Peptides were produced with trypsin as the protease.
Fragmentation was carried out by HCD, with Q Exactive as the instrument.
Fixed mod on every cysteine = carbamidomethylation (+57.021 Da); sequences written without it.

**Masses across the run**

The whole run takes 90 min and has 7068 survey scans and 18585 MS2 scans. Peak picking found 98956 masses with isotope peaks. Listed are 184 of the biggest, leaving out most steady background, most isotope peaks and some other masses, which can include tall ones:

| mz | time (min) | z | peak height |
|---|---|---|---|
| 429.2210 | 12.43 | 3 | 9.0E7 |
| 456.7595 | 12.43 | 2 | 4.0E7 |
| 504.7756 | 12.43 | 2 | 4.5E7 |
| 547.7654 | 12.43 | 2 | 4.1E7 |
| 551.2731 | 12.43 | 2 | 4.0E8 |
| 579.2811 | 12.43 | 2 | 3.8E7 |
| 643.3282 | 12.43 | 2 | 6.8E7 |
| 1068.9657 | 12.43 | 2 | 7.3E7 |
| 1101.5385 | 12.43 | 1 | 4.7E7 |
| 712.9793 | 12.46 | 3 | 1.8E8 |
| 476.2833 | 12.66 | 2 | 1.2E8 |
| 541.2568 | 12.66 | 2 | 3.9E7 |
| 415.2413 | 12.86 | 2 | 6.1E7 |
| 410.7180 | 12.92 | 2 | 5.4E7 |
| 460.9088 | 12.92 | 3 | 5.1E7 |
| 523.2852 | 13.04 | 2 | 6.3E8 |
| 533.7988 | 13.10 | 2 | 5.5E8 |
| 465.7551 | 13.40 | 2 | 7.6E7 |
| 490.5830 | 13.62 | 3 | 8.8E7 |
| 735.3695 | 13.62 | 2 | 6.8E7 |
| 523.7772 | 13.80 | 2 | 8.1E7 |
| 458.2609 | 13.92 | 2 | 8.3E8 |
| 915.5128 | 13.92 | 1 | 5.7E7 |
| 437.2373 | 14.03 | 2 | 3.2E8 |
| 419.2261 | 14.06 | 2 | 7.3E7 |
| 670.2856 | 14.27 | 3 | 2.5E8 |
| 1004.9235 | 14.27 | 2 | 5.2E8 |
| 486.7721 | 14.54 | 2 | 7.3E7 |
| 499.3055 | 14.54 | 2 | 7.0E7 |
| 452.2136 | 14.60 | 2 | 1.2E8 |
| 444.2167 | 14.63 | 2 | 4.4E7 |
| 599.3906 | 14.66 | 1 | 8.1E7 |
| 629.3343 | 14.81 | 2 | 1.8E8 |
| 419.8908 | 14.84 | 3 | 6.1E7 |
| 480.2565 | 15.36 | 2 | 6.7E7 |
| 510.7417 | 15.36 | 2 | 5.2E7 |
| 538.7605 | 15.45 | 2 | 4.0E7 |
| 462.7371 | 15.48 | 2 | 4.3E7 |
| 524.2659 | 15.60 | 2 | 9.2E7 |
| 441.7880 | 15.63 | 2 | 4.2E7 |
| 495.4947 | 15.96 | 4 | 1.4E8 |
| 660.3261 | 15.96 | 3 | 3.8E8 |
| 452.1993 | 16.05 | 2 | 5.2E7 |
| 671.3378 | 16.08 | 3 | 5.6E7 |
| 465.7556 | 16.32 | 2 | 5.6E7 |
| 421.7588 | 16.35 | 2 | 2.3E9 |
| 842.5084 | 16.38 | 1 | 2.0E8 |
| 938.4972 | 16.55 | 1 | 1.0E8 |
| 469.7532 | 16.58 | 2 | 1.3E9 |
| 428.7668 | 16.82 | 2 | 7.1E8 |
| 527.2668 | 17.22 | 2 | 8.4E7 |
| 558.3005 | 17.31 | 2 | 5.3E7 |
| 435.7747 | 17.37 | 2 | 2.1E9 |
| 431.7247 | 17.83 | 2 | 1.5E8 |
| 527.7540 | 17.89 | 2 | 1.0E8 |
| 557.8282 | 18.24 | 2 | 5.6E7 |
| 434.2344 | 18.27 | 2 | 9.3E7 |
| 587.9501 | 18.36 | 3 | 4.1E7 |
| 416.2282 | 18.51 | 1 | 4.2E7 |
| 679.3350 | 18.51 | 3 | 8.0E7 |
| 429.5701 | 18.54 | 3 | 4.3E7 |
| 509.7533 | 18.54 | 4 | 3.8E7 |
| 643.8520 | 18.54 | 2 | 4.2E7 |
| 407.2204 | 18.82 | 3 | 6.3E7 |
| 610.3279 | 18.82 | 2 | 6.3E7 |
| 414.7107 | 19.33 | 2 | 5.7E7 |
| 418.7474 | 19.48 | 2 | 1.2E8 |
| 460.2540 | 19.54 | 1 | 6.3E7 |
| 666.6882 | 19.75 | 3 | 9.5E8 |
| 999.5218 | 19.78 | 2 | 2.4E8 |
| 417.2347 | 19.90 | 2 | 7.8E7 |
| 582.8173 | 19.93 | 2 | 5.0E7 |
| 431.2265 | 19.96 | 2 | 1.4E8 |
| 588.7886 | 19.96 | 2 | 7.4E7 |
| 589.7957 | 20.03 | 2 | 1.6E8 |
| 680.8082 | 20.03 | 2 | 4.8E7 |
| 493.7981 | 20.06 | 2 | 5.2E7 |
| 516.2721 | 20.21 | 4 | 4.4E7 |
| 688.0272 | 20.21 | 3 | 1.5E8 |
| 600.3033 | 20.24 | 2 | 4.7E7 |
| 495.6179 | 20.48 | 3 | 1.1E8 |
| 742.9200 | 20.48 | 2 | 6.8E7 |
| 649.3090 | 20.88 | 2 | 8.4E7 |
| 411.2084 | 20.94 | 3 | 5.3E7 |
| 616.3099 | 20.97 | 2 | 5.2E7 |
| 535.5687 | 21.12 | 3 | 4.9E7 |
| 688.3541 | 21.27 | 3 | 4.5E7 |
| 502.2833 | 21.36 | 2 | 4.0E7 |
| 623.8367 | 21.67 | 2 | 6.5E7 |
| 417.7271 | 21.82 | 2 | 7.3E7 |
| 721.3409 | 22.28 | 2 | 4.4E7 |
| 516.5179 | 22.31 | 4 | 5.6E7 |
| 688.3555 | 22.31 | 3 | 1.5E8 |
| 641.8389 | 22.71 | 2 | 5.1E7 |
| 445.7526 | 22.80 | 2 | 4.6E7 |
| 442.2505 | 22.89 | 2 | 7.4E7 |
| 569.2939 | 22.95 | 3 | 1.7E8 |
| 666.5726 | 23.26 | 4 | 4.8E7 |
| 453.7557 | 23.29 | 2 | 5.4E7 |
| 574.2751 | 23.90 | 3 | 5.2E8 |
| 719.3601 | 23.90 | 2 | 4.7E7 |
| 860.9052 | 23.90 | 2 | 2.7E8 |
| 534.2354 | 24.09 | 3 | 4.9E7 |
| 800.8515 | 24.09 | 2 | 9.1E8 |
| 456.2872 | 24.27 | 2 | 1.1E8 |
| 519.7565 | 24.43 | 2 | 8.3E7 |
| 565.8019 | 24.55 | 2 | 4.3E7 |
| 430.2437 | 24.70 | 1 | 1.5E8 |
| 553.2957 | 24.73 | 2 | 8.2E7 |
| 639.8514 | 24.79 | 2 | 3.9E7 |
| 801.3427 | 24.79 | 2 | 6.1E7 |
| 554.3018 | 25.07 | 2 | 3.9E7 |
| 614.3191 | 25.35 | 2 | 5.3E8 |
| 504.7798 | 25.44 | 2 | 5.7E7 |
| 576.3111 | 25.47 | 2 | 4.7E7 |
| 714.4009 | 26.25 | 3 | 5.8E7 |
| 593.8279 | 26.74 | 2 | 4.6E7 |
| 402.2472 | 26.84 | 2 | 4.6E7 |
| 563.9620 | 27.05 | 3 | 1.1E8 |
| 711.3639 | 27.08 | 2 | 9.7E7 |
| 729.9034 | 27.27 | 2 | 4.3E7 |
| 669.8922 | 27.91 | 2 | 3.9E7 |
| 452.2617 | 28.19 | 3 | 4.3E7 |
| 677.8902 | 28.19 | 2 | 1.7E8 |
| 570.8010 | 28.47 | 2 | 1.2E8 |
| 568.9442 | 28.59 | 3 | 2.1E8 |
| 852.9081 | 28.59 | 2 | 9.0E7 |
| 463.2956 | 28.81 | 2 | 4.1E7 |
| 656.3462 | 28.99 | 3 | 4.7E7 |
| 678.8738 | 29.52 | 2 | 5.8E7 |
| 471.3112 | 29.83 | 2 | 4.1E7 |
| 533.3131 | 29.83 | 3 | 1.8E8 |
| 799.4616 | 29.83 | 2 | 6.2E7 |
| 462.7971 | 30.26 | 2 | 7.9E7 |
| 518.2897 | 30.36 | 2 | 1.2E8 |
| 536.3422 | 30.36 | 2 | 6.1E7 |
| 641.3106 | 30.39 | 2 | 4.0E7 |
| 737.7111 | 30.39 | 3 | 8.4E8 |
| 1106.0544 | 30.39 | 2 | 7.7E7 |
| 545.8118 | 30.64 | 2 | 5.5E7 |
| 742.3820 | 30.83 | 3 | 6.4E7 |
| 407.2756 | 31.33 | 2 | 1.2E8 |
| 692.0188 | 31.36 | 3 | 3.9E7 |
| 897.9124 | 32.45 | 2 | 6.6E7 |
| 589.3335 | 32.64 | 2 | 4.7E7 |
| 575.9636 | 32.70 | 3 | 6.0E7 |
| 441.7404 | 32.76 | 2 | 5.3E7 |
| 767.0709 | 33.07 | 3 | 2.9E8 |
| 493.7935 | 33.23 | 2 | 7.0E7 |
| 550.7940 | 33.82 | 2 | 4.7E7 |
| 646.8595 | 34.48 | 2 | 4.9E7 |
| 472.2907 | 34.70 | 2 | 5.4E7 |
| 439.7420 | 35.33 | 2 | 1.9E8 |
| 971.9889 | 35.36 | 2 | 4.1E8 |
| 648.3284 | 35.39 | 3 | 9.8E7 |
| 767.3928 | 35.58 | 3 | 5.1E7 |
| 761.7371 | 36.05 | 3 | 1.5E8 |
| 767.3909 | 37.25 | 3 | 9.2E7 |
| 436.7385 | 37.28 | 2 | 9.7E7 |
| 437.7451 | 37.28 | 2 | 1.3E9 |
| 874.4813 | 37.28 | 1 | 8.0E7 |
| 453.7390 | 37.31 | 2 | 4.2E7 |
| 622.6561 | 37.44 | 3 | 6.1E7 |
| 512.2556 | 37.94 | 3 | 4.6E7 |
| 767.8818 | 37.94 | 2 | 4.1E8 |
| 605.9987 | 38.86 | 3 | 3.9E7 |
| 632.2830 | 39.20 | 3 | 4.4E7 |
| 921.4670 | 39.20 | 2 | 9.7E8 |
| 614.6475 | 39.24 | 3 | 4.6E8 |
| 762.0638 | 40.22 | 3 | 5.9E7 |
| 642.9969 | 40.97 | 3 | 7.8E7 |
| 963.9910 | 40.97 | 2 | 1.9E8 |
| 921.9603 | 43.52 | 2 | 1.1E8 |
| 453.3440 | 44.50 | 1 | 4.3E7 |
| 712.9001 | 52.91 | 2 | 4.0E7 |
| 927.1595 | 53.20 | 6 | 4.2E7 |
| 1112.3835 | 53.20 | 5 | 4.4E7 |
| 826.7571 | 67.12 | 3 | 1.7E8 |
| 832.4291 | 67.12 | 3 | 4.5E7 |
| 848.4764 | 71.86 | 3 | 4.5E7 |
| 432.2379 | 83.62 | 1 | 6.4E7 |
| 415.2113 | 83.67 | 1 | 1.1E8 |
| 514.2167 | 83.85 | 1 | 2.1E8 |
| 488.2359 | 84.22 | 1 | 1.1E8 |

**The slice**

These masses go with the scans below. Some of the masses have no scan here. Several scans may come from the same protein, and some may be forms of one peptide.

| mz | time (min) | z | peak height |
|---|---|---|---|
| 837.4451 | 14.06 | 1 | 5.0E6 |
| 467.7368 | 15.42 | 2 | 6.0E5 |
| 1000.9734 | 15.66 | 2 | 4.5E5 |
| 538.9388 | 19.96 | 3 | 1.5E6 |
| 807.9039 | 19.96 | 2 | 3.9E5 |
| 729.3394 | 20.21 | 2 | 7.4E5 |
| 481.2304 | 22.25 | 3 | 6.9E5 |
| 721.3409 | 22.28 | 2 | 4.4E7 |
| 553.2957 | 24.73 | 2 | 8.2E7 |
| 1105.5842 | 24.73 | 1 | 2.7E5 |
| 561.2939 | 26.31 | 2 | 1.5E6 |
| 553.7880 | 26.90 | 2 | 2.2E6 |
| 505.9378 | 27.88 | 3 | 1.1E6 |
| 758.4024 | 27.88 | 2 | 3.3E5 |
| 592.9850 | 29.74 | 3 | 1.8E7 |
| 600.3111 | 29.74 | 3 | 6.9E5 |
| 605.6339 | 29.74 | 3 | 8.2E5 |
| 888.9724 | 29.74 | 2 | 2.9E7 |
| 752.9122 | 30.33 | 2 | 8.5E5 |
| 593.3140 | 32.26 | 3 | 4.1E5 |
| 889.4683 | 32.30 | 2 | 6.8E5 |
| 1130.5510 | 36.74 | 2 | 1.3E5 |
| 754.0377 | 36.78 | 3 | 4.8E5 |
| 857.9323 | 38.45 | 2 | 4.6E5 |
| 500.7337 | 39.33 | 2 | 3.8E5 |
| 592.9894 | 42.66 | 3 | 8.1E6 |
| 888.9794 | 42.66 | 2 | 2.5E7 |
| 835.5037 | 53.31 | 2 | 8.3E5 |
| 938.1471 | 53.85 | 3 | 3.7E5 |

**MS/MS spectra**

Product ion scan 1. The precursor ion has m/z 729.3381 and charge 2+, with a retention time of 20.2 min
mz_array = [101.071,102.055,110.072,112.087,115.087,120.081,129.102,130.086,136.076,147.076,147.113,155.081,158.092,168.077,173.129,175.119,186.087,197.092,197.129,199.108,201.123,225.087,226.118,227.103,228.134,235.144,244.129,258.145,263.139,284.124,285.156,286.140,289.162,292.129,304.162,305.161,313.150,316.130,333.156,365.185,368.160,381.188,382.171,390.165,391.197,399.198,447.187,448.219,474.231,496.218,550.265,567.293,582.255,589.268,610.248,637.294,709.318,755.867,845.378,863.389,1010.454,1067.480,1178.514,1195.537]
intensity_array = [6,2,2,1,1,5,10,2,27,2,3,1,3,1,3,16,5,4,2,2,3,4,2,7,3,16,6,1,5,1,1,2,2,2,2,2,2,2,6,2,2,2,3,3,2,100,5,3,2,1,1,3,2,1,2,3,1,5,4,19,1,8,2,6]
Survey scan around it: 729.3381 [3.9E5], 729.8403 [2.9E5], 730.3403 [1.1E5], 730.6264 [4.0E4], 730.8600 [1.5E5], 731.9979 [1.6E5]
Labelled peaks: 399.198 = y3-H2O, 136.076 = Y immonium, 863.389 = y7, 175.119 = y1, 235.144 = a2, 1067.480 = y9, 227.103 = int(PE), 333.156 = int(QGF), 101.071 = Q immonium, 1195.537 = y10, 186.087 = int(QG), 447.187 = int(PEYG), 120.081 = F immonium, 263.139 = b2, 845.378 = y7-H2O, 390.165 = int(PEY), 158.092 = y1-NH3, 448.219 = b4, 637.294 = y5, 228.134 = int(VQ), 474.231 = y4, 199.108 = int(PE-CO), 1178.514 = y10-NH3, 391.197 = b3, 304.162 = y2, 102.055 = E immonium, 285.156 = int(VQG), 1010.454 = y8, 589.268 = y10-H2O++, 112.087 = R-NH3 immonium
Assignment: YVQGFPEYGP[Oxidation]ER
Conf.: 75%
Could also be: none
From: Pyruvate synthase subunit PorC (porC, F4LRY6, Tepidanaerobacter acetatoxydans), if the peptide is right

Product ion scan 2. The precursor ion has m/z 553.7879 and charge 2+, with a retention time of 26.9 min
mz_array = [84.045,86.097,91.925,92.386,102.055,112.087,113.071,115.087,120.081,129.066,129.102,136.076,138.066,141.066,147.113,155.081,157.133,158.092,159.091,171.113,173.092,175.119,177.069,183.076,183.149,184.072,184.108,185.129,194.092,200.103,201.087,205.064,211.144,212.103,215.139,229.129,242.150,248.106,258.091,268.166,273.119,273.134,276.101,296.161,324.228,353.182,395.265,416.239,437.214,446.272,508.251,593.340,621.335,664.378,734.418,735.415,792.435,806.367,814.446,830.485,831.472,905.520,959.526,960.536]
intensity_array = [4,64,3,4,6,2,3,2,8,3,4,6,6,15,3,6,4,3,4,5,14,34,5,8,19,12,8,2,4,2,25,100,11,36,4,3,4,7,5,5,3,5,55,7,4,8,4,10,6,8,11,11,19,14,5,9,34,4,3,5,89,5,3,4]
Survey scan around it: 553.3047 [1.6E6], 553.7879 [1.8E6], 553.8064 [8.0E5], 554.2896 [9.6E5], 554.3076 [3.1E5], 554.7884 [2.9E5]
Labelled peaks: 205.064 = b2, 831.472 = y7, 86.097 = L/I immonium, 276.101 = b3, 212.103 = b3-CH4SO, 175.119 = y1, 183.149 = int(PI-CO), 621.335 = y5, 141.066 = b2-CH4SO, 211.144 = int(PI), 508.251 = y4, 416.239 = y7++, 120.081 = F immonium, 248.106 = a3, 437.214 = y3, 734.418 = y6, 258.091 = b3-H2O, 177.069 = a2, 157.133 = int(LA-CO), 395.265 = int(APIL), 324.228 = int(PIL), 158.092 = y1-NH3, 959.526 = y9, 814.446 = y7-NH3, 273.119 = y2-NH3, 129.066 = int(GA), 112.087 = R-NH3 immonium, 185.129 = int(LA)
Assignment: M[Oxidation]GAPILAFN[Deamidated]R
Conf.: 99%
Could also be: none
From: Pyruvate synthase subunit PorC (porC, F4LRY6, Tepidanaerobacter acetatoxydans)

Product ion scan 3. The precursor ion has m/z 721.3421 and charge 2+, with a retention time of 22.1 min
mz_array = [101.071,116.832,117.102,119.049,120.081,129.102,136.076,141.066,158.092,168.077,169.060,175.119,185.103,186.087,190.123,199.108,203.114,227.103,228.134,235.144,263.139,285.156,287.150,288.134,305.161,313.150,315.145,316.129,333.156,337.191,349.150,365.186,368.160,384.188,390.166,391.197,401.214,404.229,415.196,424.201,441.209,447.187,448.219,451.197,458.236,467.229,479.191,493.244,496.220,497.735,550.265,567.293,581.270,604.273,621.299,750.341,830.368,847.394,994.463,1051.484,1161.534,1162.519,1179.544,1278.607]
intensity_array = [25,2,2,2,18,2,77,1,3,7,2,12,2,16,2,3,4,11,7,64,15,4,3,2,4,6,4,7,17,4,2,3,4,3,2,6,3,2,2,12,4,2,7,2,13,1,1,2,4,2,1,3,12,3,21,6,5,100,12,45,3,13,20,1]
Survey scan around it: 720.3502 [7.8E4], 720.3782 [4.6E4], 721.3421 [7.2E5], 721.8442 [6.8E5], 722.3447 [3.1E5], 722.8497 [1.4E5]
Labelled peaks: 847.394 = y7, 136.076 = Y immonium, 235.144 = a2, 1051.484 = y9, 101.071 = Q immonium, 621.299 = y5, 1179.544 = y10, 120.081 = F immonium, 333.156 = int(QGF), 186.087 = int(QG), 263.139 = b2, 458.236 = y4, 1162.519 = y10-NH3, 581.270 = y10-H2O++, 175.119 = y1, 424.201 = y7++, 994.463 = y8, 227.103 = int(PE), 448.219 = b4, 228.134 = int(VQ), 750.341 = y6, 391.197 = b3, 830.368 = y7-NH3, 285.156 = int(VQG), 441.209 = y4-NH3, 199.108 = int(PE-CO), 401.214 = y3, 384.188 = y3-NH3, 158.092 = y1-NH3, 1161.534 = y10-H2O, 604.273 = y5-NH3, 390.166 = int(PEY), 497.735 = y8++, 415.196 = y7-H2O++, 447.187 = int(PEYG), 1278.607 = y11
Assignment: YVQGFPEYGPER
Conf.: 99%
Could also be: none
From: Pyruvate synthase subunit PorC (porC, F4LRY6, Tepidanaerobacter acetatoxydans)

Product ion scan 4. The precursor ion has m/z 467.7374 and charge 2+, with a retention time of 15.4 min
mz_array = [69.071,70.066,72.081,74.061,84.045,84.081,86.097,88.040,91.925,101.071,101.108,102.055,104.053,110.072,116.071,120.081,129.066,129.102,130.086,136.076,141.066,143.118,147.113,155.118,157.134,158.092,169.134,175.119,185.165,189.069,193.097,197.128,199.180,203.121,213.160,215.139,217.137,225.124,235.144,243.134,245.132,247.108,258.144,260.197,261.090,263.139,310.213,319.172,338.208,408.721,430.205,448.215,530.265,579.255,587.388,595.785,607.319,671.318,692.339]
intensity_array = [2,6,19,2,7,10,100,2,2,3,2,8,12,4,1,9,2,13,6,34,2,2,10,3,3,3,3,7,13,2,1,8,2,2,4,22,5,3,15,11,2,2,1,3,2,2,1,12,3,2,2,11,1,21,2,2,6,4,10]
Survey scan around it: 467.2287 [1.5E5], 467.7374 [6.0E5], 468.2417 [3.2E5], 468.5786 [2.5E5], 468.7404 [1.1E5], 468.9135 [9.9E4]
Labelled peaks: 86.097 = L/I immonium, 215.139 = a2, 579.255 = y5, 104.053 = M immonium, 319.172 = y3, 448.215 = y4, 243.134 = b2, 692.339 = y6, 102.055 = a1, 175.119 = y1, 84.045 = E-H2O immonium, 217.137 = int(IM-CO), 225.124 = b2-H2O, 338.208 = b3-H2O, 158.092 = y1-NH3, 245.132 = int(IM), 430.205 = y4-H2O, 261.090 = int(ME)
Assignment: ELIMEGSR
Conf.: 99%
Could also be: none
From: 2-oxoglutarate synthase subunit KorC (korC, O27114, Methanothermobacter thermautotrophicus)

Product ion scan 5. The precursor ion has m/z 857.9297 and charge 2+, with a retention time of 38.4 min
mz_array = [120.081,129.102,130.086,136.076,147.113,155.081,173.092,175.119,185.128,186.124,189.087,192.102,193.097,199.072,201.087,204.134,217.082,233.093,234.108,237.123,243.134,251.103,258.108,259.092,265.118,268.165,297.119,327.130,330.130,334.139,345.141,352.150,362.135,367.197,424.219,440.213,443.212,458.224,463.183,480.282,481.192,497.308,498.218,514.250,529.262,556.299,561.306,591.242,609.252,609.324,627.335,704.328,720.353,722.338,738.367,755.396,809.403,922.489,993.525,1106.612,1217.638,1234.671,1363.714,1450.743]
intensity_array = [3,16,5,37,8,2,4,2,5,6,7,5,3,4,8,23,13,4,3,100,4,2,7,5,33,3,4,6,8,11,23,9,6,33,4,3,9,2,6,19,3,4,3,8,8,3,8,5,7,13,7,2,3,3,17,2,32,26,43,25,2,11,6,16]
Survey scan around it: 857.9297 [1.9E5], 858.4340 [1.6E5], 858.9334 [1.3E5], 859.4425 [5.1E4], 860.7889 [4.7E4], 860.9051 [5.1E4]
Labelled peaks: 237.123 = a2, 993.525 = y9, 136.076 = Y immonium, 367.197 = y3, 265.118 = b2, 809.403 = y7, 922.489 = y8, 1106.612 = y10, 204.134 = y2, 345.141 = int(SEQ), 480.282 = y4, 738.367 = y6, 1450.743 = y13, 129.102 = y1-H2O, 217.082 = int(SE), 609.324 = y5, 334.139 = b3-H2O, 1234.671 = y11, 352.150 = b3, 443.212 = int(LAEE), 147.113 = y1, 330.130 = int(AEE), 201.087 = int(AE), 258.108 = int(EQ), 189.087 = int(SE-CO), 609.252 = b5, 1363.714 = y12, 327.130 = int(SEQ-H2O), 463.183 = b4-H2O, 186.124 = y2-H2O, 185.128 = int(LA), 591.242 = b5-H2O, 259.092 = int(EE), 130.086 = y1-NH3, 243.134 = int(EL), 173.092 = int(AE-CO), 233.093 = int(YS-H2O), 199.072 = int(SE-H2O), 481.192 = b4, 722.338 = b6, 720.353 = y6-H2O, 458.224 = int(SEQL), 251.103 = int(YS), 1217.638 = y11-NH3, 704.328 = b6-H2O
Assignment: TYSEQLALAEELYGK
Conf.: 99%
Could also be: none
From: RDD domain containing protein (Cthe_1940, A3DGS9, Acetivibrio thermocellus)

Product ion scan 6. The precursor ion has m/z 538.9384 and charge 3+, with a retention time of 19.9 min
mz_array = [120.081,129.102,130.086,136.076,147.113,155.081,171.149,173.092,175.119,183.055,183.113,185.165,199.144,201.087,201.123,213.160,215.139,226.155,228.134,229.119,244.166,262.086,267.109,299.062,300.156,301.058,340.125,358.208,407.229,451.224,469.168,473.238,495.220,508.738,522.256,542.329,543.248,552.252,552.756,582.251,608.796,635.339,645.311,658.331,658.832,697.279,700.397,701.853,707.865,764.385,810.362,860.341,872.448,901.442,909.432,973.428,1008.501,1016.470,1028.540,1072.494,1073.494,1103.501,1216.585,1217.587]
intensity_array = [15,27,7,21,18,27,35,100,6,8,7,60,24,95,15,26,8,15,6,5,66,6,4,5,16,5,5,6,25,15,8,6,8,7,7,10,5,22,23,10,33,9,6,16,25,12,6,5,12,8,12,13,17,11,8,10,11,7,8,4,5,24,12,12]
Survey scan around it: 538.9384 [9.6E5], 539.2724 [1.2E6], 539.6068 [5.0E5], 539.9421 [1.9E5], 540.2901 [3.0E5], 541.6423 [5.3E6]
Labelled peaks: 173.092 = a2, 201.087 = b2, 244.166 = y2, 171.149 = int(VV-CO), 608.796 = y10++, 129.102 = y1-H2O, 658.832 = y11++ 13C, 407.229 = y3, 1103.501 = y9, 199.144 = int(VV), 552.756 = y9++ 13C, 552.252 = y9++, 136.076 = Y immonium, 147.113 = y1, 658.331 = y11++, 300.156 = b3, 451.224 = y7++, 201.123 = int(IS), 226.155 = y2-H2O, 1217.587 = y10 13C, 1216.585 = y10, 707.865 = y12++, 901.442 = y7, 635.339 = y5, 764.385 = y6, 495.220 = int(DHEI), 469.168 = int(SDHE), 130.086 = y1-NH3, 522.256 = y4, 1016.470 = y8, 508.738 = y8++, 183.113 = int(IS-H2O), 543.248 = y9-H2O++, 229.119 = int(EV), 340.125 = int(SDH), 267.109 = int(HE)
Assignment: AEVVISDHEIDYPK
Conf.: 99%
Could also be: none
From: 2-oxoglutarate synthase subunit KorC (korC, O27114, Methanothermobacter thermautotrophicus)
Probable second peptide in the scan: IVLNM[Oxidation]GVGDVKDNPK/3 at m/z 538.96, with 213.160 = b2, 358.208 = y3, 473.238 = y4, 700.397 = y6, 872.448 = y8, 1028.540 = y10

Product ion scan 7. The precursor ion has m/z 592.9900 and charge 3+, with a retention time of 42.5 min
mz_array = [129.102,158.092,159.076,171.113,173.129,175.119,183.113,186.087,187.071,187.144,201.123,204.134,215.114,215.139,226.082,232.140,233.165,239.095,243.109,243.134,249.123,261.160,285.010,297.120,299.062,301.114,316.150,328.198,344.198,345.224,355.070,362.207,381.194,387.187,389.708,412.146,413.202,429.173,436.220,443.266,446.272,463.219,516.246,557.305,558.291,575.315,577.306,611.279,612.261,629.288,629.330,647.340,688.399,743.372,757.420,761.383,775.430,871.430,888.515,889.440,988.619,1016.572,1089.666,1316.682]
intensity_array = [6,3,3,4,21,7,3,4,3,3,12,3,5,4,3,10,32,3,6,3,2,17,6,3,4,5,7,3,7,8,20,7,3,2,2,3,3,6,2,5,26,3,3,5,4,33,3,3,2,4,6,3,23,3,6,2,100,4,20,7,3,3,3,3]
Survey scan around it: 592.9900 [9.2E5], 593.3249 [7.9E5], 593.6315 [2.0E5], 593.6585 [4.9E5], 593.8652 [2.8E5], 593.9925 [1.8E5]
Labelled peaks: nothing assigned
Assignment: unidentified

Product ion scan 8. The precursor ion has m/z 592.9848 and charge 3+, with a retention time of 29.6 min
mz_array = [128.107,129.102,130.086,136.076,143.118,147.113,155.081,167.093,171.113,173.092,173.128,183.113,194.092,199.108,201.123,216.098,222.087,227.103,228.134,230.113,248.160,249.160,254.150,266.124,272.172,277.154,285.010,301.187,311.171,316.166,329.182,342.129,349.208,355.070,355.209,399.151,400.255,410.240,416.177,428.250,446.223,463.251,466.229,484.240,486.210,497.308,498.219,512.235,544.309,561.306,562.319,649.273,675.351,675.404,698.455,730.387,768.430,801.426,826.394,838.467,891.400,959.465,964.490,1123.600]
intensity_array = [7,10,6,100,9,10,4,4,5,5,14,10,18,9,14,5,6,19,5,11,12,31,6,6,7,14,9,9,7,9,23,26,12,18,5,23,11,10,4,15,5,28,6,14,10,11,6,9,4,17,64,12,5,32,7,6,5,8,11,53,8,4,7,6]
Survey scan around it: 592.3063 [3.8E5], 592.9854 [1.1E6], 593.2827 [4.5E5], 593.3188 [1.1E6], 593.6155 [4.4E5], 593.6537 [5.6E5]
Labelled peaks: 136.076 = Y immonium, 562.319 = y5, 838.467 = y7, 675.404 = y6, 249.160 = int(IY-CO), 463.251 = y4, 342.129 = int(PED), 399.151 = int(PEDG), 329.182 = b4, 227.103 = int(PE), 428.250 = b5, 201.123 = b2, 173.128 = a2, 277.154 = int(IY), 349.208 = y3, 248.160 = y2, 400.255 = a5, 826.394 = b9, 230.113 = int(TAG), 410.240 = b5-H2O, 147.113 = y1, 183.113 = b2-H2O, 129.102 = y1-H2O, 301.187 = a4, 143.118 = int(GI-CO), 199.108 = int(PE-CO), 512.235 = int(PEDGI), 311.171 = b4-H2O, 1123.600 = y10, 130.086 = y1-NH3, 254.150 = b3-H2O, 173.092 = int(TA), 675.351 = y12++, 228.134 = int(AGV), 446.223 = y4-NH3, 216.098 = int(NT), 171.113 = int(GI), 155.081 = int(TA-H2O), 544.309 = y5-H2O
Assignment: VTAGVPEDGIYIVNTTK
Conf.: 99%
Could also be: none
From: Pyruvate synthase subunit PorC (porC, F4LRY6, Tepidanaerobacter acetatoxydans)

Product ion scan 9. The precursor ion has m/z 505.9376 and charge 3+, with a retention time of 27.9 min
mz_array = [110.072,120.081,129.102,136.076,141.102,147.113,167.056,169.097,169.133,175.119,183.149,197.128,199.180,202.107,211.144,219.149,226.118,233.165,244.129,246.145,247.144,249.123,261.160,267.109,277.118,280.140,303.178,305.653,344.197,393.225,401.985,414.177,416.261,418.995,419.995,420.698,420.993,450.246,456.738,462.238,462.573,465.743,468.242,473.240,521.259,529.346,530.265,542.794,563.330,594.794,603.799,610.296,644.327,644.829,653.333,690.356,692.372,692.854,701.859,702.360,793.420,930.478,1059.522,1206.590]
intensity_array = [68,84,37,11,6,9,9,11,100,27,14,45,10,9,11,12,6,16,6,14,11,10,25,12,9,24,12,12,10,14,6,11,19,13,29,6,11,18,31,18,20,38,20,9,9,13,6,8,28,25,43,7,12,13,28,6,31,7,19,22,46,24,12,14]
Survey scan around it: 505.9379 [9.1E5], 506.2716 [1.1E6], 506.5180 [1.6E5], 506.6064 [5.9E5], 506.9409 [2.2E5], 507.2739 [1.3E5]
Labelled peaks: 169.133 = int(PV-CO), 120.081 = F immonium, 110.072 = H immonium, 793.420 = y6, 197.128 = int(PV), 603.799 = y9++, 465.743 = y7++, 456.738 = y7-H2O++, 692.372 = y5, 563.330 = y4, 653.333 = y10++, 175.119 = y1, 261.160 = int(LF), 594.794 = y9-H2O++, 930.478 = y7, 702.360 = y11++ 13C, 468.242 = y11+++, 701.859 = y11++, 450.246 = y3, 233.165 = int(LF-CO), 1206.590 = y9, 183.149 = a2, 644.829 = y10-H2O++ 13C, 219.149 = int(VF-CO), 1059.522 = y8, 267.109 = int(EH), 644.327 = y10-H2O++, 303.178 = y2, 211.144 = b2, 247.144 = int(VF), 414.177 = int(FEH), 344.197 = int(PVF), 249.123 = int(FE-CO), 277.118 = int(FE), 521.259 = y8-H2O++, 473.240 = int(PVFE), 692.854 = y11-H2O++, 610.296 = int(PVFEH), 530.265 = y8++
Assignment: IPVFEHTELFQR
Conf.: 99%
Could also be: none
From: Histidine--tRNA ligase (hisS, A3DF35, Acetivibrio thermocellus)

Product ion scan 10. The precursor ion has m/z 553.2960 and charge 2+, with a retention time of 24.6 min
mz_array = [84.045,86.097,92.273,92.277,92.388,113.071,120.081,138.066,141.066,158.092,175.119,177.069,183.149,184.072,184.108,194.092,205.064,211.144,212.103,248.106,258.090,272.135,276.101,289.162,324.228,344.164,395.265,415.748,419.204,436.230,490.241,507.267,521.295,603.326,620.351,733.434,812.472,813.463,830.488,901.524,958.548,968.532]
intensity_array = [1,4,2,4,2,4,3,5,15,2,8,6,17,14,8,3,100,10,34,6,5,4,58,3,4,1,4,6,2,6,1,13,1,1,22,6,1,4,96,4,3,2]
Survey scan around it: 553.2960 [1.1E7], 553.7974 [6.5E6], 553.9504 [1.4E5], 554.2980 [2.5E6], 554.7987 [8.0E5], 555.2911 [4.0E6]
Against scan 2, the neutral mass is about 0.98 Da lighter. Shared peaks include scan 2's b2, b3 and y1. Shifted by that mass: that scan's y3 to 436.230, y4 to 507.267, y5 to 620.351, y6 to 733.434, y7 to 830.488.
Labelled peaks: 205.064 = b2, 830.488 = y7, 276.101 = b3, 212.103 = b3-CH4SO, 620.351 = y5, 183.149 = int(PI-CO), 141.066 = b2-CH4SO, 507.267 = y4, 211.144 = int(PI), 175.119 = y1, 436.230 = y3, 415.748 = y7++, 177.069 = a2, 733.434 = y6, 248.106 = a3, 258.090 = b3-H2O, 86.097 = L/I immonium, 901.524 = y8, 813.463 = y7-NH3, 272.135 = y2-NH3, 324.228 = int(PIL), 395.265 = int(APIL), 120.081 = F immonium, 958.548 = y9, 289.162 = y2, 419.204 = y3-NH3, 158.092 = y1-NH3, 521.295 = precursor-CH4SO++, 490.241 = y4-NH3, 603.326 = y5-NH3
Assignment: M[Oxidation]GAPILAFNR
Conf.: 99%
Could also be: none
From: Pyruvate synthase subunit PorC (porC, F4LRY6, Tepidanaerobacter acetatoxydans)

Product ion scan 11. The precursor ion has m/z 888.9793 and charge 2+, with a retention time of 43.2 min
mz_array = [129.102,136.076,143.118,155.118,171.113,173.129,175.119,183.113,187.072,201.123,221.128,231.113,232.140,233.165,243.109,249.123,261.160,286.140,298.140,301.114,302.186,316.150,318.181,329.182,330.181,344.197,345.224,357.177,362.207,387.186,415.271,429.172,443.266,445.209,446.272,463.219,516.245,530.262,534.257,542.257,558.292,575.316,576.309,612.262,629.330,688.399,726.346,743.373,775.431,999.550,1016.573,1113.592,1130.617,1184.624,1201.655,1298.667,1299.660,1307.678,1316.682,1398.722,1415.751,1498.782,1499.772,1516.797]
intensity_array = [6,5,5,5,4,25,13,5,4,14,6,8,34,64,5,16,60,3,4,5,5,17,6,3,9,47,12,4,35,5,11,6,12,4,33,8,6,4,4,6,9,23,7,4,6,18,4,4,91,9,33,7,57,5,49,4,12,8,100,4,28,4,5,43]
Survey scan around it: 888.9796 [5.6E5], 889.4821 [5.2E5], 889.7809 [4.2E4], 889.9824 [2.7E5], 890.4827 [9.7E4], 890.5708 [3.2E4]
Labelled peaks: nothing assigned
Assignment: no confident match

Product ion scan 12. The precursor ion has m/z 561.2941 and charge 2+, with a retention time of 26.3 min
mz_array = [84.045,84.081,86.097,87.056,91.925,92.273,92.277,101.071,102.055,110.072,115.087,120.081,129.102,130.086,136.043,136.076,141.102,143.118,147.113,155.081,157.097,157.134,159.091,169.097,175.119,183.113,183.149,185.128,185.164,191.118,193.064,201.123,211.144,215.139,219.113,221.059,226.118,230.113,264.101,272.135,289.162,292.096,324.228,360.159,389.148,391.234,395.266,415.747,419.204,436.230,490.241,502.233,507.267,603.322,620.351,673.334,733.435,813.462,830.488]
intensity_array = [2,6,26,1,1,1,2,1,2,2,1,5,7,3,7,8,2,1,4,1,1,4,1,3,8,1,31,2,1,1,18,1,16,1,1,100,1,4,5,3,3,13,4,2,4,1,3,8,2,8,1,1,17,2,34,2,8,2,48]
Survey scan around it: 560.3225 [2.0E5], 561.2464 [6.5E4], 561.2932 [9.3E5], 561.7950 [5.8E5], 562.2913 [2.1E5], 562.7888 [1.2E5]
Relative to scan 10, this peptide measures about 16.00 Da heavier. Shared peaks include scan 10's y1, y2, y3, y4, y5, y6, y7 and y7++. Shifted by that mass: scan 10's b2 to 221.059, b3 to 292.096.
Labelled peaks: 221.059 = b2, 830.488 = y7, 620.351 = y5, 183.149 = int(PI-CO), 86.097 = L/I immonium, 193.064 = a2, 507.267 = y4, 211.144 = int(PI), 292.096 = b3, 436.230 = y3, 175.119 = y1, 415.747 = y7++, 733.435 = y6, 136.043 = a1, 120.081 = F immonium, 264.101 = a3, 389.148 = b4, 157.134 = int(LA-CO), 324.228 = int(PIL), 289.162 = y2, 395.266 = int(APIL), 272.135 = y2-NH3, 169.097 = int(AP), 813.462 = y7-NH3, 185.128 = int(LA), 419.204 = y3-NH3, 141.102 = int(AP-CO), 603.322 = y5-NH3, 226.118 = int(GAP), 219.113 = int(AF), 87.056 = N immonium, 490.241 = y4-NH3, 502.233 = b5, 191.118 = int(AF-CO)
Assignment: M[Dioxidation]GAPILAFNR
Conf.: 85%
Could also be: none
From: Pyruvate synthase subunit PorC (porC, F4LRY6, Tepidanaerobacter acetatoxydans)

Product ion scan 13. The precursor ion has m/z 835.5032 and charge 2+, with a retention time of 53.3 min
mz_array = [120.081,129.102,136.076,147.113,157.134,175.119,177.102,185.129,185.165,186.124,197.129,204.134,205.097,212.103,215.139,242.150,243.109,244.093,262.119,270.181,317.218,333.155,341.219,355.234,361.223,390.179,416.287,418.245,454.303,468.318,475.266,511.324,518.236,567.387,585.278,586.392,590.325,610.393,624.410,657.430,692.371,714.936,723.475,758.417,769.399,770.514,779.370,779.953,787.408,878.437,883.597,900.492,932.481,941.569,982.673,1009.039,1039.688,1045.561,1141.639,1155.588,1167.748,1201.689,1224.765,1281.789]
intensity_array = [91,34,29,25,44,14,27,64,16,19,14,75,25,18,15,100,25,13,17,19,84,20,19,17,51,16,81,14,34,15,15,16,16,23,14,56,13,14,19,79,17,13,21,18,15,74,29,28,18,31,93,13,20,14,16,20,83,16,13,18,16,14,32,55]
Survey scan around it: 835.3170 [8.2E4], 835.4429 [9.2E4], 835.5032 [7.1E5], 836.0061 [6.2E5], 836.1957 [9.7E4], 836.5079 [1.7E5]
Labelled peaks: 242.150 = b3, 883.597 = y9, 120.081 = F immonium, 317.218 = y3, 1039.688 = y11, 416.287 = y4, 657.430 = y7, 204.134 = y2, 770.514 = y8, 185.129 = b2, 586.392 = y6, 1281.789 = y14, 157.134 = a2, 129.102 = y1-H2O, 1224.765 = y13, 177.102 = int(GF-CO), 243.109 = int(GGQ), 205.097 = int(GF), 147.113 = y1, 333.155 = int(AGFG), 270.181 = int(GVI), 186.124 = y2-H2O, 341.219 = int(AGIV), 787.408 = b9, 355.234 = int(ILAG), 262.119 = int(GFG), 982.673 = y10, 390.179 = int(FGGQ), 1167.748 = y12, 769.399 = b9-H2O, 714.936 = y15++, 900.492 = b10, 1141.639 = b13
Assignment: IAGFGGQGVILAGIVLGK
Conf.: 99%
Could also be: none
From: 2-oxoglutarate synthase subunit KorC (korC, O27114, Methanothermobacter thermautotrophicus)

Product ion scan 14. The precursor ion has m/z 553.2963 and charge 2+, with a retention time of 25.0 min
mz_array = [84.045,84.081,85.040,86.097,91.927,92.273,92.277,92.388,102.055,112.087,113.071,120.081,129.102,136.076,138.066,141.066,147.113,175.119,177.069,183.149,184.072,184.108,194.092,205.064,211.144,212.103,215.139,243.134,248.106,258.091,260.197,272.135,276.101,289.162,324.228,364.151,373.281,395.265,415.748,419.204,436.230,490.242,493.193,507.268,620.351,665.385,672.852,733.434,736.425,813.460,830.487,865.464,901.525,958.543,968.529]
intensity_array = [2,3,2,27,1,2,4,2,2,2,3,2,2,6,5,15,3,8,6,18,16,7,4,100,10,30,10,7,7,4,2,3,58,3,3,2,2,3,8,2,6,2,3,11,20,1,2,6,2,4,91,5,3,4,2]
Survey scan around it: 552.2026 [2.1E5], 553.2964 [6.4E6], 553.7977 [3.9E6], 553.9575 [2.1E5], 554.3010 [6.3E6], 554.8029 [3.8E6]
Same precursor as scan 10 and at about the same time. Recurring here: scan 10's y3, y4, y5, y6, y7, y7++, y8 and y9.
Labelled peaks: 205.064 = b2, 830.487 = y7, 276.101 = b3, 212.103 = b3-CH4SO, 86.097 = L/I immonium, 620.351 = y5, 183.149 = int(PI-CO), 141.066 = b2-CH4SO, 507.268 = y4, 211.144 = int(PI), 175.119 = y1, 415.748 = y7++, 248.106 = a3, 177.069 = a2, 733.434 = y6, 436.230 = y3, 813.460 = y7-NH3, 958.543 = y9, 258.091 = b3-H2O, 324.228 = int(PIL), 272.135 = y2-NH3, 395.265 = int(APIL), 901.525 = y8, 289.162 = y2, 419.204 = y3-NH3, 490.242 = y4-NH3, 112.087 = R-NH3 immonium, 120.081 = F immonium
Assignment: M[Oxidation]GAPILAFNR
Conf.: 99%
Could also be: none
From: Pyruvate synthase subunit PorC (porC, F4LRY6, Tepidanaerobacter acetatoxydans)

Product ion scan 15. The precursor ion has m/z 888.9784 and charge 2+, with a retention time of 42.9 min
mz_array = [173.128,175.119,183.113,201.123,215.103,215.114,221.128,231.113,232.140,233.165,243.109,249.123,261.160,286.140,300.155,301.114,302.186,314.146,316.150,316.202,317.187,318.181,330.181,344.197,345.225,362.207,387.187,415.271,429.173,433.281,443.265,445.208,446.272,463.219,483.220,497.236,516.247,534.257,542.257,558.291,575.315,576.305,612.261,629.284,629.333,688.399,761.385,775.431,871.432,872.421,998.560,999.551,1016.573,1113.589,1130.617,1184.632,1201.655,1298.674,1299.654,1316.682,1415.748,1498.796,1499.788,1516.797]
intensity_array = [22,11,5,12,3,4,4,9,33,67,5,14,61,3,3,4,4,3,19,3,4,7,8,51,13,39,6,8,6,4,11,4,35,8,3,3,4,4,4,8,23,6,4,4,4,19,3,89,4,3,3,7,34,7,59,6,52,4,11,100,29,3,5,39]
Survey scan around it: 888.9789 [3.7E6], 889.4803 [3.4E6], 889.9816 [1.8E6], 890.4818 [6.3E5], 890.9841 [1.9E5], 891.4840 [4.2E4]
Labelled peaks: nothing assigned
Assignment: none found

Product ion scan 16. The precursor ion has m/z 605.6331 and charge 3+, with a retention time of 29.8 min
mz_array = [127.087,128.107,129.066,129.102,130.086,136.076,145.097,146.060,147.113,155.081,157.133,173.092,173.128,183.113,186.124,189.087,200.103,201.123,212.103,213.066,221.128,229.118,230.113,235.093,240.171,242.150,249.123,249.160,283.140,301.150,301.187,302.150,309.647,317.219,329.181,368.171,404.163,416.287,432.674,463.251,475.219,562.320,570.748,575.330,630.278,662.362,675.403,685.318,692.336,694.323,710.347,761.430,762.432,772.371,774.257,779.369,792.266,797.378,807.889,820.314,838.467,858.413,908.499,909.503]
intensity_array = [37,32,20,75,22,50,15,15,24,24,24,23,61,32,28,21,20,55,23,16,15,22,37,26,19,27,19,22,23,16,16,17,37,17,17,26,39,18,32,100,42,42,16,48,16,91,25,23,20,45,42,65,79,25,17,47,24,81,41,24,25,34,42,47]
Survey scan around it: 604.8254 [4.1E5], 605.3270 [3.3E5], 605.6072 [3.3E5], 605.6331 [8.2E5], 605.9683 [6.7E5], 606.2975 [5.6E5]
Relative to scan 8, the neutral mass is about 37.94 Da heavier. Recurring here: that scan's b2, b4, y1, y4, y5, y6 and y7. Shifted by that mass, divided by the ion's charge: that scan's y12++ to 694.323.
Labelled peaks: 463.251 = y4, 129.102 = y1-H2O, 173.128 = a2, 201.123 = b2, 136.076 = Y immonium, 694.323 = y12++, 562.320 = y5, 807.889 = y15++, 230.113 = int(TAG), 858.413 = y16++, 183.113 = b2-H2O, 838.467 = y7, 772.371 = y14++, 675.403 = y6, 147.113 = y1, 685.318 = y12-H2O++, 212.103 = int(TAG-H2O), 130.086 = y1-NH3, 329.181 = b4, 301.187 = a4
Assignment: VTAGVPEDGIYIVNTTK, carrying a calcium ion in place of two protons (+37.947 Da) at an undetermined site
Conf.: 90%
Could also be: none
From: Pyruvate synthase subunit PorC (porC, F4LRY6, Tepidanaerobacter acetatoxydans)

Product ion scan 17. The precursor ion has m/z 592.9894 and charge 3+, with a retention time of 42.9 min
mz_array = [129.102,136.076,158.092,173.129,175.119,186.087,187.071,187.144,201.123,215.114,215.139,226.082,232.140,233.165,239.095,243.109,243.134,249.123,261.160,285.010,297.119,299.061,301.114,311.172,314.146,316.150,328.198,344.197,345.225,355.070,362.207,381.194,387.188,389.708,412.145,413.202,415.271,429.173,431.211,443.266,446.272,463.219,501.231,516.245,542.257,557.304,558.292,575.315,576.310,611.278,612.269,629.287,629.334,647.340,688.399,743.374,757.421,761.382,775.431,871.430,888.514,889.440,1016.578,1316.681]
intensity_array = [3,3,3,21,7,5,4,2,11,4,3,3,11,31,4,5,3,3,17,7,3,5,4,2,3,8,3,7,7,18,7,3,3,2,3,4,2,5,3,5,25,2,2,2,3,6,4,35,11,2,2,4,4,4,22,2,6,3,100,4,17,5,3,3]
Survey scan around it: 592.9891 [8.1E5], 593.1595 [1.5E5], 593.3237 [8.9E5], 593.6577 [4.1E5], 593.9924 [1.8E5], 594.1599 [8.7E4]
Labelled peaks: nothing assigned
Assignment: unassigned

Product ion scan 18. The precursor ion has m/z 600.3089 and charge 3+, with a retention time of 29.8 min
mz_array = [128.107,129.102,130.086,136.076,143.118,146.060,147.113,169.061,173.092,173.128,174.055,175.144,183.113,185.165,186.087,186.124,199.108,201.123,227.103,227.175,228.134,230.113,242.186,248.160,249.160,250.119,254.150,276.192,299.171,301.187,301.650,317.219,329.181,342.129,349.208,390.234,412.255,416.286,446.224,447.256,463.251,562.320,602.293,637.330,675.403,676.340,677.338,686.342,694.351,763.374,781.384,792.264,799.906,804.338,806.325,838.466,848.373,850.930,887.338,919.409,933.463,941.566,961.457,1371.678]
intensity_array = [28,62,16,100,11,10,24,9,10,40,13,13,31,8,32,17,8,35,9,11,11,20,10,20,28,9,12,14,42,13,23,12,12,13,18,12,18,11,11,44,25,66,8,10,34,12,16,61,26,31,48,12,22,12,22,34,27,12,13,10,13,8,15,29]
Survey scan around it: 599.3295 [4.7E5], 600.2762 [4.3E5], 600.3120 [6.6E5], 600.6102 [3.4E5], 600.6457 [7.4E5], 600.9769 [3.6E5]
Relative to scan 8, the neutral mass is about 21.97 Da heavier. Shared peaks include scan 8's b4, y1, y2, y3, y4, y5, y6 and y7. Moved by the same mass, divided by the ion's charge: that scan's b9 to 848.373, y12++ to 686.342.
Labelled peaks: 136.076 = Y immonium, 562.320 = y5, 129.102 = y1-H2O, 686.342 = y12++, 173.128 = a2, 201.123 = b2, 675.403 = y6, 838.466 = y7, 183.113 = b2-H2O, 1371.678 = y12, 848.373 = b9, 463.251 = y4, 147.113 = y1, 799.906 = y15++, 248.160 = y2, 230.113 = int(TAG), 349.208 = y3, 677.338 = y12-H2O++, 130.086 = y1-NH3, 961.457 = b10, 933.463 = a10, 301.187 = a4, 254.150 = b3-H2O, 329.181 = b4, 228.134 = int(AGV), 446.224 = y4-NH3, 173.092 = int(TA), 227.103 = int(PE), 199.108 = int(PE-CO)
Assignment: VTAGVPEDGIYIVNTTK with a sodium ion in place of a proton (+21.982 Da) (unlocalised)
Conf.: 90%
Could also be: none
From: Pyruvate synthase subunit PorC (porC, F4LRY6, Tepidanaerobacter acetatoxydans)

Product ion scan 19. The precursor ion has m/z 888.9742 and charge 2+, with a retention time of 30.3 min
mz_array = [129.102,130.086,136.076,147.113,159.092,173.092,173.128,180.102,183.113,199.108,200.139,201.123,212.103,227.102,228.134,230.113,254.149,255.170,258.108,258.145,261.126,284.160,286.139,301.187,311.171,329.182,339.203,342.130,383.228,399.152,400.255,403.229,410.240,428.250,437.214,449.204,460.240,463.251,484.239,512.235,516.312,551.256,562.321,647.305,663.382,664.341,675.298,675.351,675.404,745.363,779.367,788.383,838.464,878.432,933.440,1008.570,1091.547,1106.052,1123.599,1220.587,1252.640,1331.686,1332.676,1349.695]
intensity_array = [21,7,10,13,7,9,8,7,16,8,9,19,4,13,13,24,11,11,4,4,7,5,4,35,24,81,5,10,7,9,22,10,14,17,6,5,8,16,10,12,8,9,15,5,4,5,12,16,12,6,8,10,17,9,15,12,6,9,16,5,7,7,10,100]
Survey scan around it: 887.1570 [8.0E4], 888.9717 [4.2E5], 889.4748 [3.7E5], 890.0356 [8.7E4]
The same neutral mass as scan 8, at another charge. Recurring here: that scan's b5, y1, y4, y5, y6, y7, y10 and y12++.
Labelled peaks: 1349.695 = y12, 329.182 = b4, 301.187 = a4, 230.113 = int(TAG), 311.171 = b4-H2O, 400.255 = a5, 129.102 = y1-H2O, 201.123 = b2, 428.250 = b5, 838.464 = y7, 463.251 = y4, 183.113 = b2-H2O, 1123.599 = y10, 675.351 = y12++, 562.321 = y5, 410.240 = b5-H2O, 147.113 = y1, 227.102 = int(PE), 228.134 = int(AGV), 512.235 = int(PEDGI), 675.404 = y6, 675.298 = int(PEDGIY), 1008.570 = y9, 254.149 = b3-H2O, 136.076 = Y immonium, 342.130 = int(PED), 1332.676 = y12-NH3, 399.152 = int(PEDG), 173.092 = int(TA), 173.128 = a2, 199.108 = int(PE-CO), 130.086 = y1-NH3, 1252.640 = y11, 1331.686 = y12-H2O, 449.204 = int(DGIY), 286.139 = int(DGI), 212.103 = int(TAG-H2O)
Assignment: VTAGVPEDGIYIVNTTK
Conf.: 99%
Could also be: none
From: Pyruvate synthase subunit PorC (porC, F4LRY6, Tepidanaerobacter acetatoxydans)

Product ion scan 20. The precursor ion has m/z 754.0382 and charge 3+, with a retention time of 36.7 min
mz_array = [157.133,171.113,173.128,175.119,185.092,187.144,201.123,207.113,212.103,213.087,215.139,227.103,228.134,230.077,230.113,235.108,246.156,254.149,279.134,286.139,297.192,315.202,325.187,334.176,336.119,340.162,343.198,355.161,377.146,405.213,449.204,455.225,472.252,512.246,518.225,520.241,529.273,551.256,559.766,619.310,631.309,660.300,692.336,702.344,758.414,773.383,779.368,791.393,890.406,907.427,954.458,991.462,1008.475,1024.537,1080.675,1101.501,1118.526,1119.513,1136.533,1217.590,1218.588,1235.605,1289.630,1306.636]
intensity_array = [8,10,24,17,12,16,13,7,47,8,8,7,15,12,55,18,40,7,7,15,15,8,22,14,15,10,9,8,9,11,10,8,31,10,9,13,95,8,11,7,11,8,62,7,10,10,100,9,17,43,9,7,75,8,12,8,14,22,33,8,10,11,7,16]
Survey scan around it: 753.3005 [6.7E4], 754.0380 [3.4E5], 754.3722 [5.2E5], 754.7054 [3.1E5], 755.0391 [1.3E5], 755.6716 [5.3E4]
Labelled peaks: 779.368 = y7, 529.273 = y5, 1008.475 = y9, 692.336 = y6, 230.113 = b3, 212.103 = b3-H2O, 907.427 = y8, 246.156 = y2, 1136.533 = y10, 472.252 = y4, 173.128 = int(SL-CO), 1119.513 = y10-NH3, 325.187 = b4-H2O, 235.108 = int(YA), 175.119 = y1, 890.406 = y8-NH3, 1306.636 = y12, 228.134 = int(VQ), 336.119 = int(YDG), 286.139 = int(DGL), 334.176 = int(GLY), 1118.526 = y10-H2O, 201.123 = int(SL), 559.766 = y10-H2O++, 405.213 = int(GLYA), 1235.605 = y11, 449.204 = int(LYDG), 171.113 = int(GL), 773.383 = b8-H2O, 1218.588 = y11-H2O 13C, 512.246 = y5-NH3, 343.198 = b4, 954.458 = b9, 791.393 = b8, 455.225 = y4-NH3, 660.300 = b7-H2O, 1217.590 = y11-H2O, 315.202 = a4, 355.161 = int(GPEA), 227.103 = int(PE), 207.113 = int(YA-CO)
Assignment: AASLYDGLYAVQTQSYGPEAR
Conf.: 99%
Could also be: none
From: 2-oxoglutarate synthase subunit KorC (korC, O27114, Methanothermobacter thermautotrophicus)

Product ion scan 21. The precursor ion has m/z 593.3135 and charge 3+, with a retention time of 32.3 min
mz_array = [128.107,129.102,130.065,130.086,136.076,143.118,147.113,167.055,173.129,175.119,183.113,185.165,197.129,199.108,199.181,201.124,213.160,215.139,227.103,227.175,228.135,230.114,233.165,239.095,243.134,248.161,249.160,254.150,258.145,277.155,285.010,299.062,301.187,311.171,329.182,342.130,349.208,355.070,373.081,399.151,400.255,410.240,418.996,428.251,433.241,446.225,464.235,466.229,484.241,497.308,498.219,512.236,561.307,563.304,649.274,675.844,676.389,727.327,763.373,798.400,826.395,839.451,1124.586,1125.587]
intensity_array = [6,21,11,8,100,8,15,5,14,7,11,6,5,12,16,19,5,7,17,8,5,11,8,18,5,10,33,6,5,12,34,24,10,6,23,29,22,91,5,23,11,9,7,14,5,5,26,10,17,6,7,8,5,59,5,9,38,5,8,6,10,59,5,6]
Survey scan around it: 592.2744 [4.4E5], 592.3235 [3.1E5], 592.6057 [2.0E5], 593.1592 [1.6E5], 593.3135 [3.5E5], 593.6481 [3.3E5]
Compared with scan 19, this peptide measures about 0.98 Da heavier. Recurring here: that scan's b2, b4, b5 and y1. Moved by the same mass: that scan's y4 to 464.235, y5 to 563.304, y6 to 676.389, y7 to 839.451, y10 to 1124.586.
Labelled peaks: 136.076 = Y immonium, 563.304 = y5, 839.451 = y7, 676.389 = y6, 249.160 = int(IY-CO), 342.130 = int(PED), 464.235 = y4, 329.182 = b4, 399.151 = int(PEDG), 349.208 = y3, 129.102 = y1-H2O, 201.124 = b2, 227.103 = int(PE), 147.113 = y1, 428.251 = b5, 173.129 = a2, 277.155 = int(IY), 199.108 = int(PE-CO), 400.255 = a5, 230.114 = int(TAG), 183.113 = b2-H2O, 248.161 = y2, 826.395 = b9, 301.187 = a4, 675.844 = y12++, 410.240 = b5-H2O, 512.236 = int(PEDGI), 130.086 = y1-NH3, 798.400 = a9, 311.171 = b4-H2O, 185.165 = int(IV-CO), 254.150 = b3-H2O, 1125.587 = y10 13C, 213.160 = int(IV), 1124.586 = y10, 228.135 = int(AGV), 446.225 = y4-H2O, 197.129 = int(VP)
Assignment: VTAGVPEDGIYIVN[Deamidated]TTK
Conf.: 99%
Could also be: none
From: Pyruvate synthase subunit PorC (porC, F4LRY6, Tepidanaerobacter acetatoxydans)

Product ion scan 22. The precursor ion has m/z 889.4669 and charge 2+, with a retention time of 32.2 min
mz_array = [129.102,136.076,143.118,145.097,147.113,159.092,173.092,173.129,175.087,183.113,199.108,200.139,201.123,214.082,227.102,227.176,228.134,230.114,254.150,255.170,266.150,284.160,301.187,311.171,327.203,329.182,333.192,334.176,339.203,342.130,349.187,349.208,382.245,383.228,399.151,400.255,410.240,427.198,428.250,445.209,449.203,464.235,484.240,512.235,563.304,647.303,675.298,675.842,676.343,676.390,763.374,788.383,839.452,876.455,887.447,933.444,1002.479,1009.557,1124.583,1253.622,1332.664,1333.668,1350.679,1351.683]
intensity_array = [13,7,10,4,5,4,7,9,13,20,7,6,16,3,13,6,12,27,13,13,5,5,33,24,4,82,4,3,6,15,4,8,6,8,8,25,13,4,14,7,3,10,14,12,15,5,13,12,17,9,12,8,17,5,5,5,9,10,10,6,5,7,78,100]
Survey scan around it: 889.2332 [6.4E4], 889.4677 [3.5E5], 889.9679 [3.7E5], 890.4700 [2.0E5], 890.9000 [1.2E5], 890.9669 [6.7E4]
Same neutral mass as scan 21, at another charge and at about the same time. The peaks in common include scan 21's y1, y3, y4, y5, y6, y7, y10 and y12++.
Labelled peaks: 1351.683 = y12 13C, 329.182 = b4, 1350.679 = y12, 301.187 = a4, 230.114 = int(TAG), 400.255 = a5, 311.171 = b4-H2O, 183.113 = b2-H2O, 839.452 = y7, 676.343 = y12++ 13C, 201.123 = b2, 563.304 = y5, 342.130 = int(PED), 428.250 = b5, 254.150 = b3-H2O, 129.102 = y1-H2O, 675.298 = int(PEDGIY), 410.240 = b5-H2O, 227.102 = int(PE), 228.134 = int(AGV), 675.842 = y12++, 512.235 = int(PEDGI), 1124.583 = y10, 1009.557 = y9, 464.235 = y4, 173.129 = a2, 676.390 = y6, 399.151 = int(PEDG), 349.208 = y3, 173.092 = int(TA), 136.076 = Y immonium, 199.108 = int(PE-CO), 1333.668 = y12-H2O 13C, 1253.622 = y11, 147.113 = y1, 1332.664 = y12-H2O, 145.097 = int(TA-CO), 334.176 = int(GIY), 449.203 = int(DGIY)
Assignment: VTAGVPEDGIYIVN[Deamidated]TTK
Conf.: 99%
Could also be: none
From: Pyruvate synthase subunit PorC (porC, F4LRY6, Tepidanaerobacter acetatoxydans)

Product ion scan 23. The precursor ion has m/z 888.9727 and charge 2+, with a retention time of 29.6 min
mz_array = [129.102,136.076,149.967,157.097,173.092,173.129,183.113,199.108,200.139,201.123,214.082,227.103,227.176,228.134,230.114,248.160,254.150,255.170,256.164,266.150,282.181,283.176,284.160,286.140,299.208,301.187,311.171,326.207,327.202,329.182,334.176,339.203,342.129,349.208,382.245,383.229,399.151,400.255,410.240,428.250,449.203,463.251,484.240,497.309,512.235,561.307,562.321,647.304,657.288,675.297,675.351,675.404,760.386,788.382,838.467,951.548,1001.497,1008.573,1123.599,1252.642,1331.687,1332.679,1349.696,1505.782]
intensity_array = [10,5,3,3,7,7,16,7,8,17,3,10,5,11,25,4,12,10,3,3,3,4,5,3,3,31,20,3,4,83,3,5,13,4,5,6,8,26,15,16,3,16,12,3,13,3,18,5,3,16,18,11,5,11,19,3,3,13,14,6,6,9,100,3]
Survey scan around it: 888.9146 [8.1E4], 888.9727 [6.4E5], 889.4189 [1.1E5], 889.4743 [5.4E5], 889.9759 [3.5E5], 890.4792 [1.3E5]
Same neutral mass as scan 8, in a different charge state and at about the same time. The peaks in common include scan 8's y2, y3, y4, y5, y6, y7, y10 and y12++.
Labelled peaks: 1349.696 = y12, 329.182 = b4, 301.187 = a4, 400.255 = a5, 230.114 = int(TAG), 311.171 = b4-H2O, 838.467 = y7, 562.321 = y5, 675.351 = y12++, 201.123 = b2, 675.297 = int(PEDGIY), 183.113 = b2-H2O, 463.251 = y4, 428.250 = b5, 410.240 = b5-H2O, 1123.599 = y10, 342.129 = int(PED), 512.235 = int(PEDGI), 1008.573 = y9, 254.150 = b3-H2O, 675.404 = y6, 228.134 = int(AGV), 227.103 = int(PE), 129.102 = y1-H2O, 1332.679 = y12-NH3, 399.151 = int(PEDG), 173.092 = int(TA), 199.108 = int(PE-CO), 173.129 = a2, 1331.687 = y12-H2O, 1252.642 = y11, 136.076 = Y immonium, 248.160 = y2, 349.208 = y3, 327.202 = int(IVN), 1505.782 = y14, 951.548 = y8, 334.176 = int(GIY), 449.203 = int(DGIY), 286.140 = int(DGI), 157.097 = int(GV)
Assignment: VTAGVPEDGIYIVNTTK
Conf.: 99%
Could also be: none
From: Pyruvate synthase subunit PorC (porC, F4LRY6, Tepidanaerobacter acetatoxydans)

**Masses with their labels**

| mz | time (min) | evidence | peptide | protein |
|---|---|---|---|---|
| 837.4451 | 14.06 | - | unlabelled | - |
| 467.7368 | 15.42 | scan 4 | ELIMEGSR | korC |
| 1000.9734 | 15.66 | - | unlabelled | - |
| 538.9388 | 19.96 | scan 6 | AEVVISDHEIDYPK | korC |
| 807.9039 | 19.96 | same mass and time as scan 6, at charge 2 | AEVVISDHEIDYPK | korC |
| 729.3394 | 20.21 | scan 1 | YVQGFPEYGP[Oxidation]ER (uncertain) | porC, if the peptide is right |
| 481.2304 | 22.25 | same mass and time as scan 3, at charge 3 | YVQGFPEYGPER | porC |
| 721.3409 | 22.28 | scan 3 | YVQGFPEYGPER | porC |
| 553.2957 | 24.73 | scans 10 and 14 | M[Oxidation]GAPILAFNR | porC |
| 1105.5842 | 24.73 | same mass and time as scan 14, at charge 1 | M[Oxidation]GAPILAFNR | porC |
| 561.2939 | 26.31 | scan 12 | M[Dioxidation]GAPILAFNR | porC |
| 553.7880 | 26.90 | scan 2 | M[Oxidation]GAPILAFN[Deamidated]R | porC |
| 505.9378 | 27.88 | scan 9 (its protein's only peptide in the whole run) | IPVFEHTELFQR | hisS (rests on one peptide) |
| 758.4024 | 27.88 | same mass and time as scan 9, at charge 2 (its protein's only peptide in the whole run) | IPVFEHTELFQR | hisS (rests on one peptide) |
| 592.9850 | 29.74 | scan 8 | VTAGVPEDGIYIVNTTK | porC |
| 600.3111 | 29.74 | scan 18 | VTAGVPEDGIYIVNTTK plus a sodium ion in place of a proton (+21.982 Da), site not determined | porC |
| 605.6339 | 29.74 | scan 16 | VTAGVPEDGIYIVNTTK with a calcium ion in place of two protons (+37.947 Da) (unlocalised) | porC |
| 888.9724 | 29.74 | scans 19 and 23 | VTAGVPEDGIYIVNTTK | porC |
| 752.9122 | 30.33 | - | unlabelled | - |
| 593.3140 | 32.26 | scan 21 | VTAGVPEDGIYIVN[Deamidated]TTK | porC |
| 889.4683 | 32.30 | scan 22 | VTAGVPEDGIYIVN[Deamidated]TTK | porC |
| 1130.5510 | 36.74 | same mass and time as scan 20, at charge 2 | AASLYDGLYAVQTQSYGPEAR | korC |
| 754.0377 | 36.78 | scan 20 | AASLYDGLYAVQTQSYGPEAR | korC |
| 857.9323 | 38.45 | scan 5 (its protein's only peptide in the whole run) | TYSEQLALAEELYGK | RDD domain containing protein (A3DGS9) (rests on one peptide) |
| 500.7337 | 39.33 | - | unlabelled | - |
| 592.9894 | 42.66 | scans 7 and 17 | unlabelled | - |
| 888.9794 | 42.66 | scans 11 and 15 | unlabelled | - |
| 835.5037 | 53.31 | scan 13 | IAGFGGQGVILAGIVLGK | korC |
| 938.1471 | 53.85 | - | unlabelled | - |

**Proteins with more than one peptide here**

- Scans 2, 3, 8, 10, 12, 14, 16, 18, 19, 21, 22 and 23: 3 peptides of Pyruvate synthase subunit PorC (porC, F4LRY6, Tepidanaerobacter acetatoxydans). These scans cover residues 35-56 and 86-102 of its 192 residues. Scan 1 may belong here too.
- Scans 4, 6, 13 and 20: 4 peptides of 2-oxoglutarate synthase subunit KorC (korC, O27114, Methanothermobacter thermautotrophicus). These scans cover residues 10-48, 54-67 and 182-189 of its 189 residues.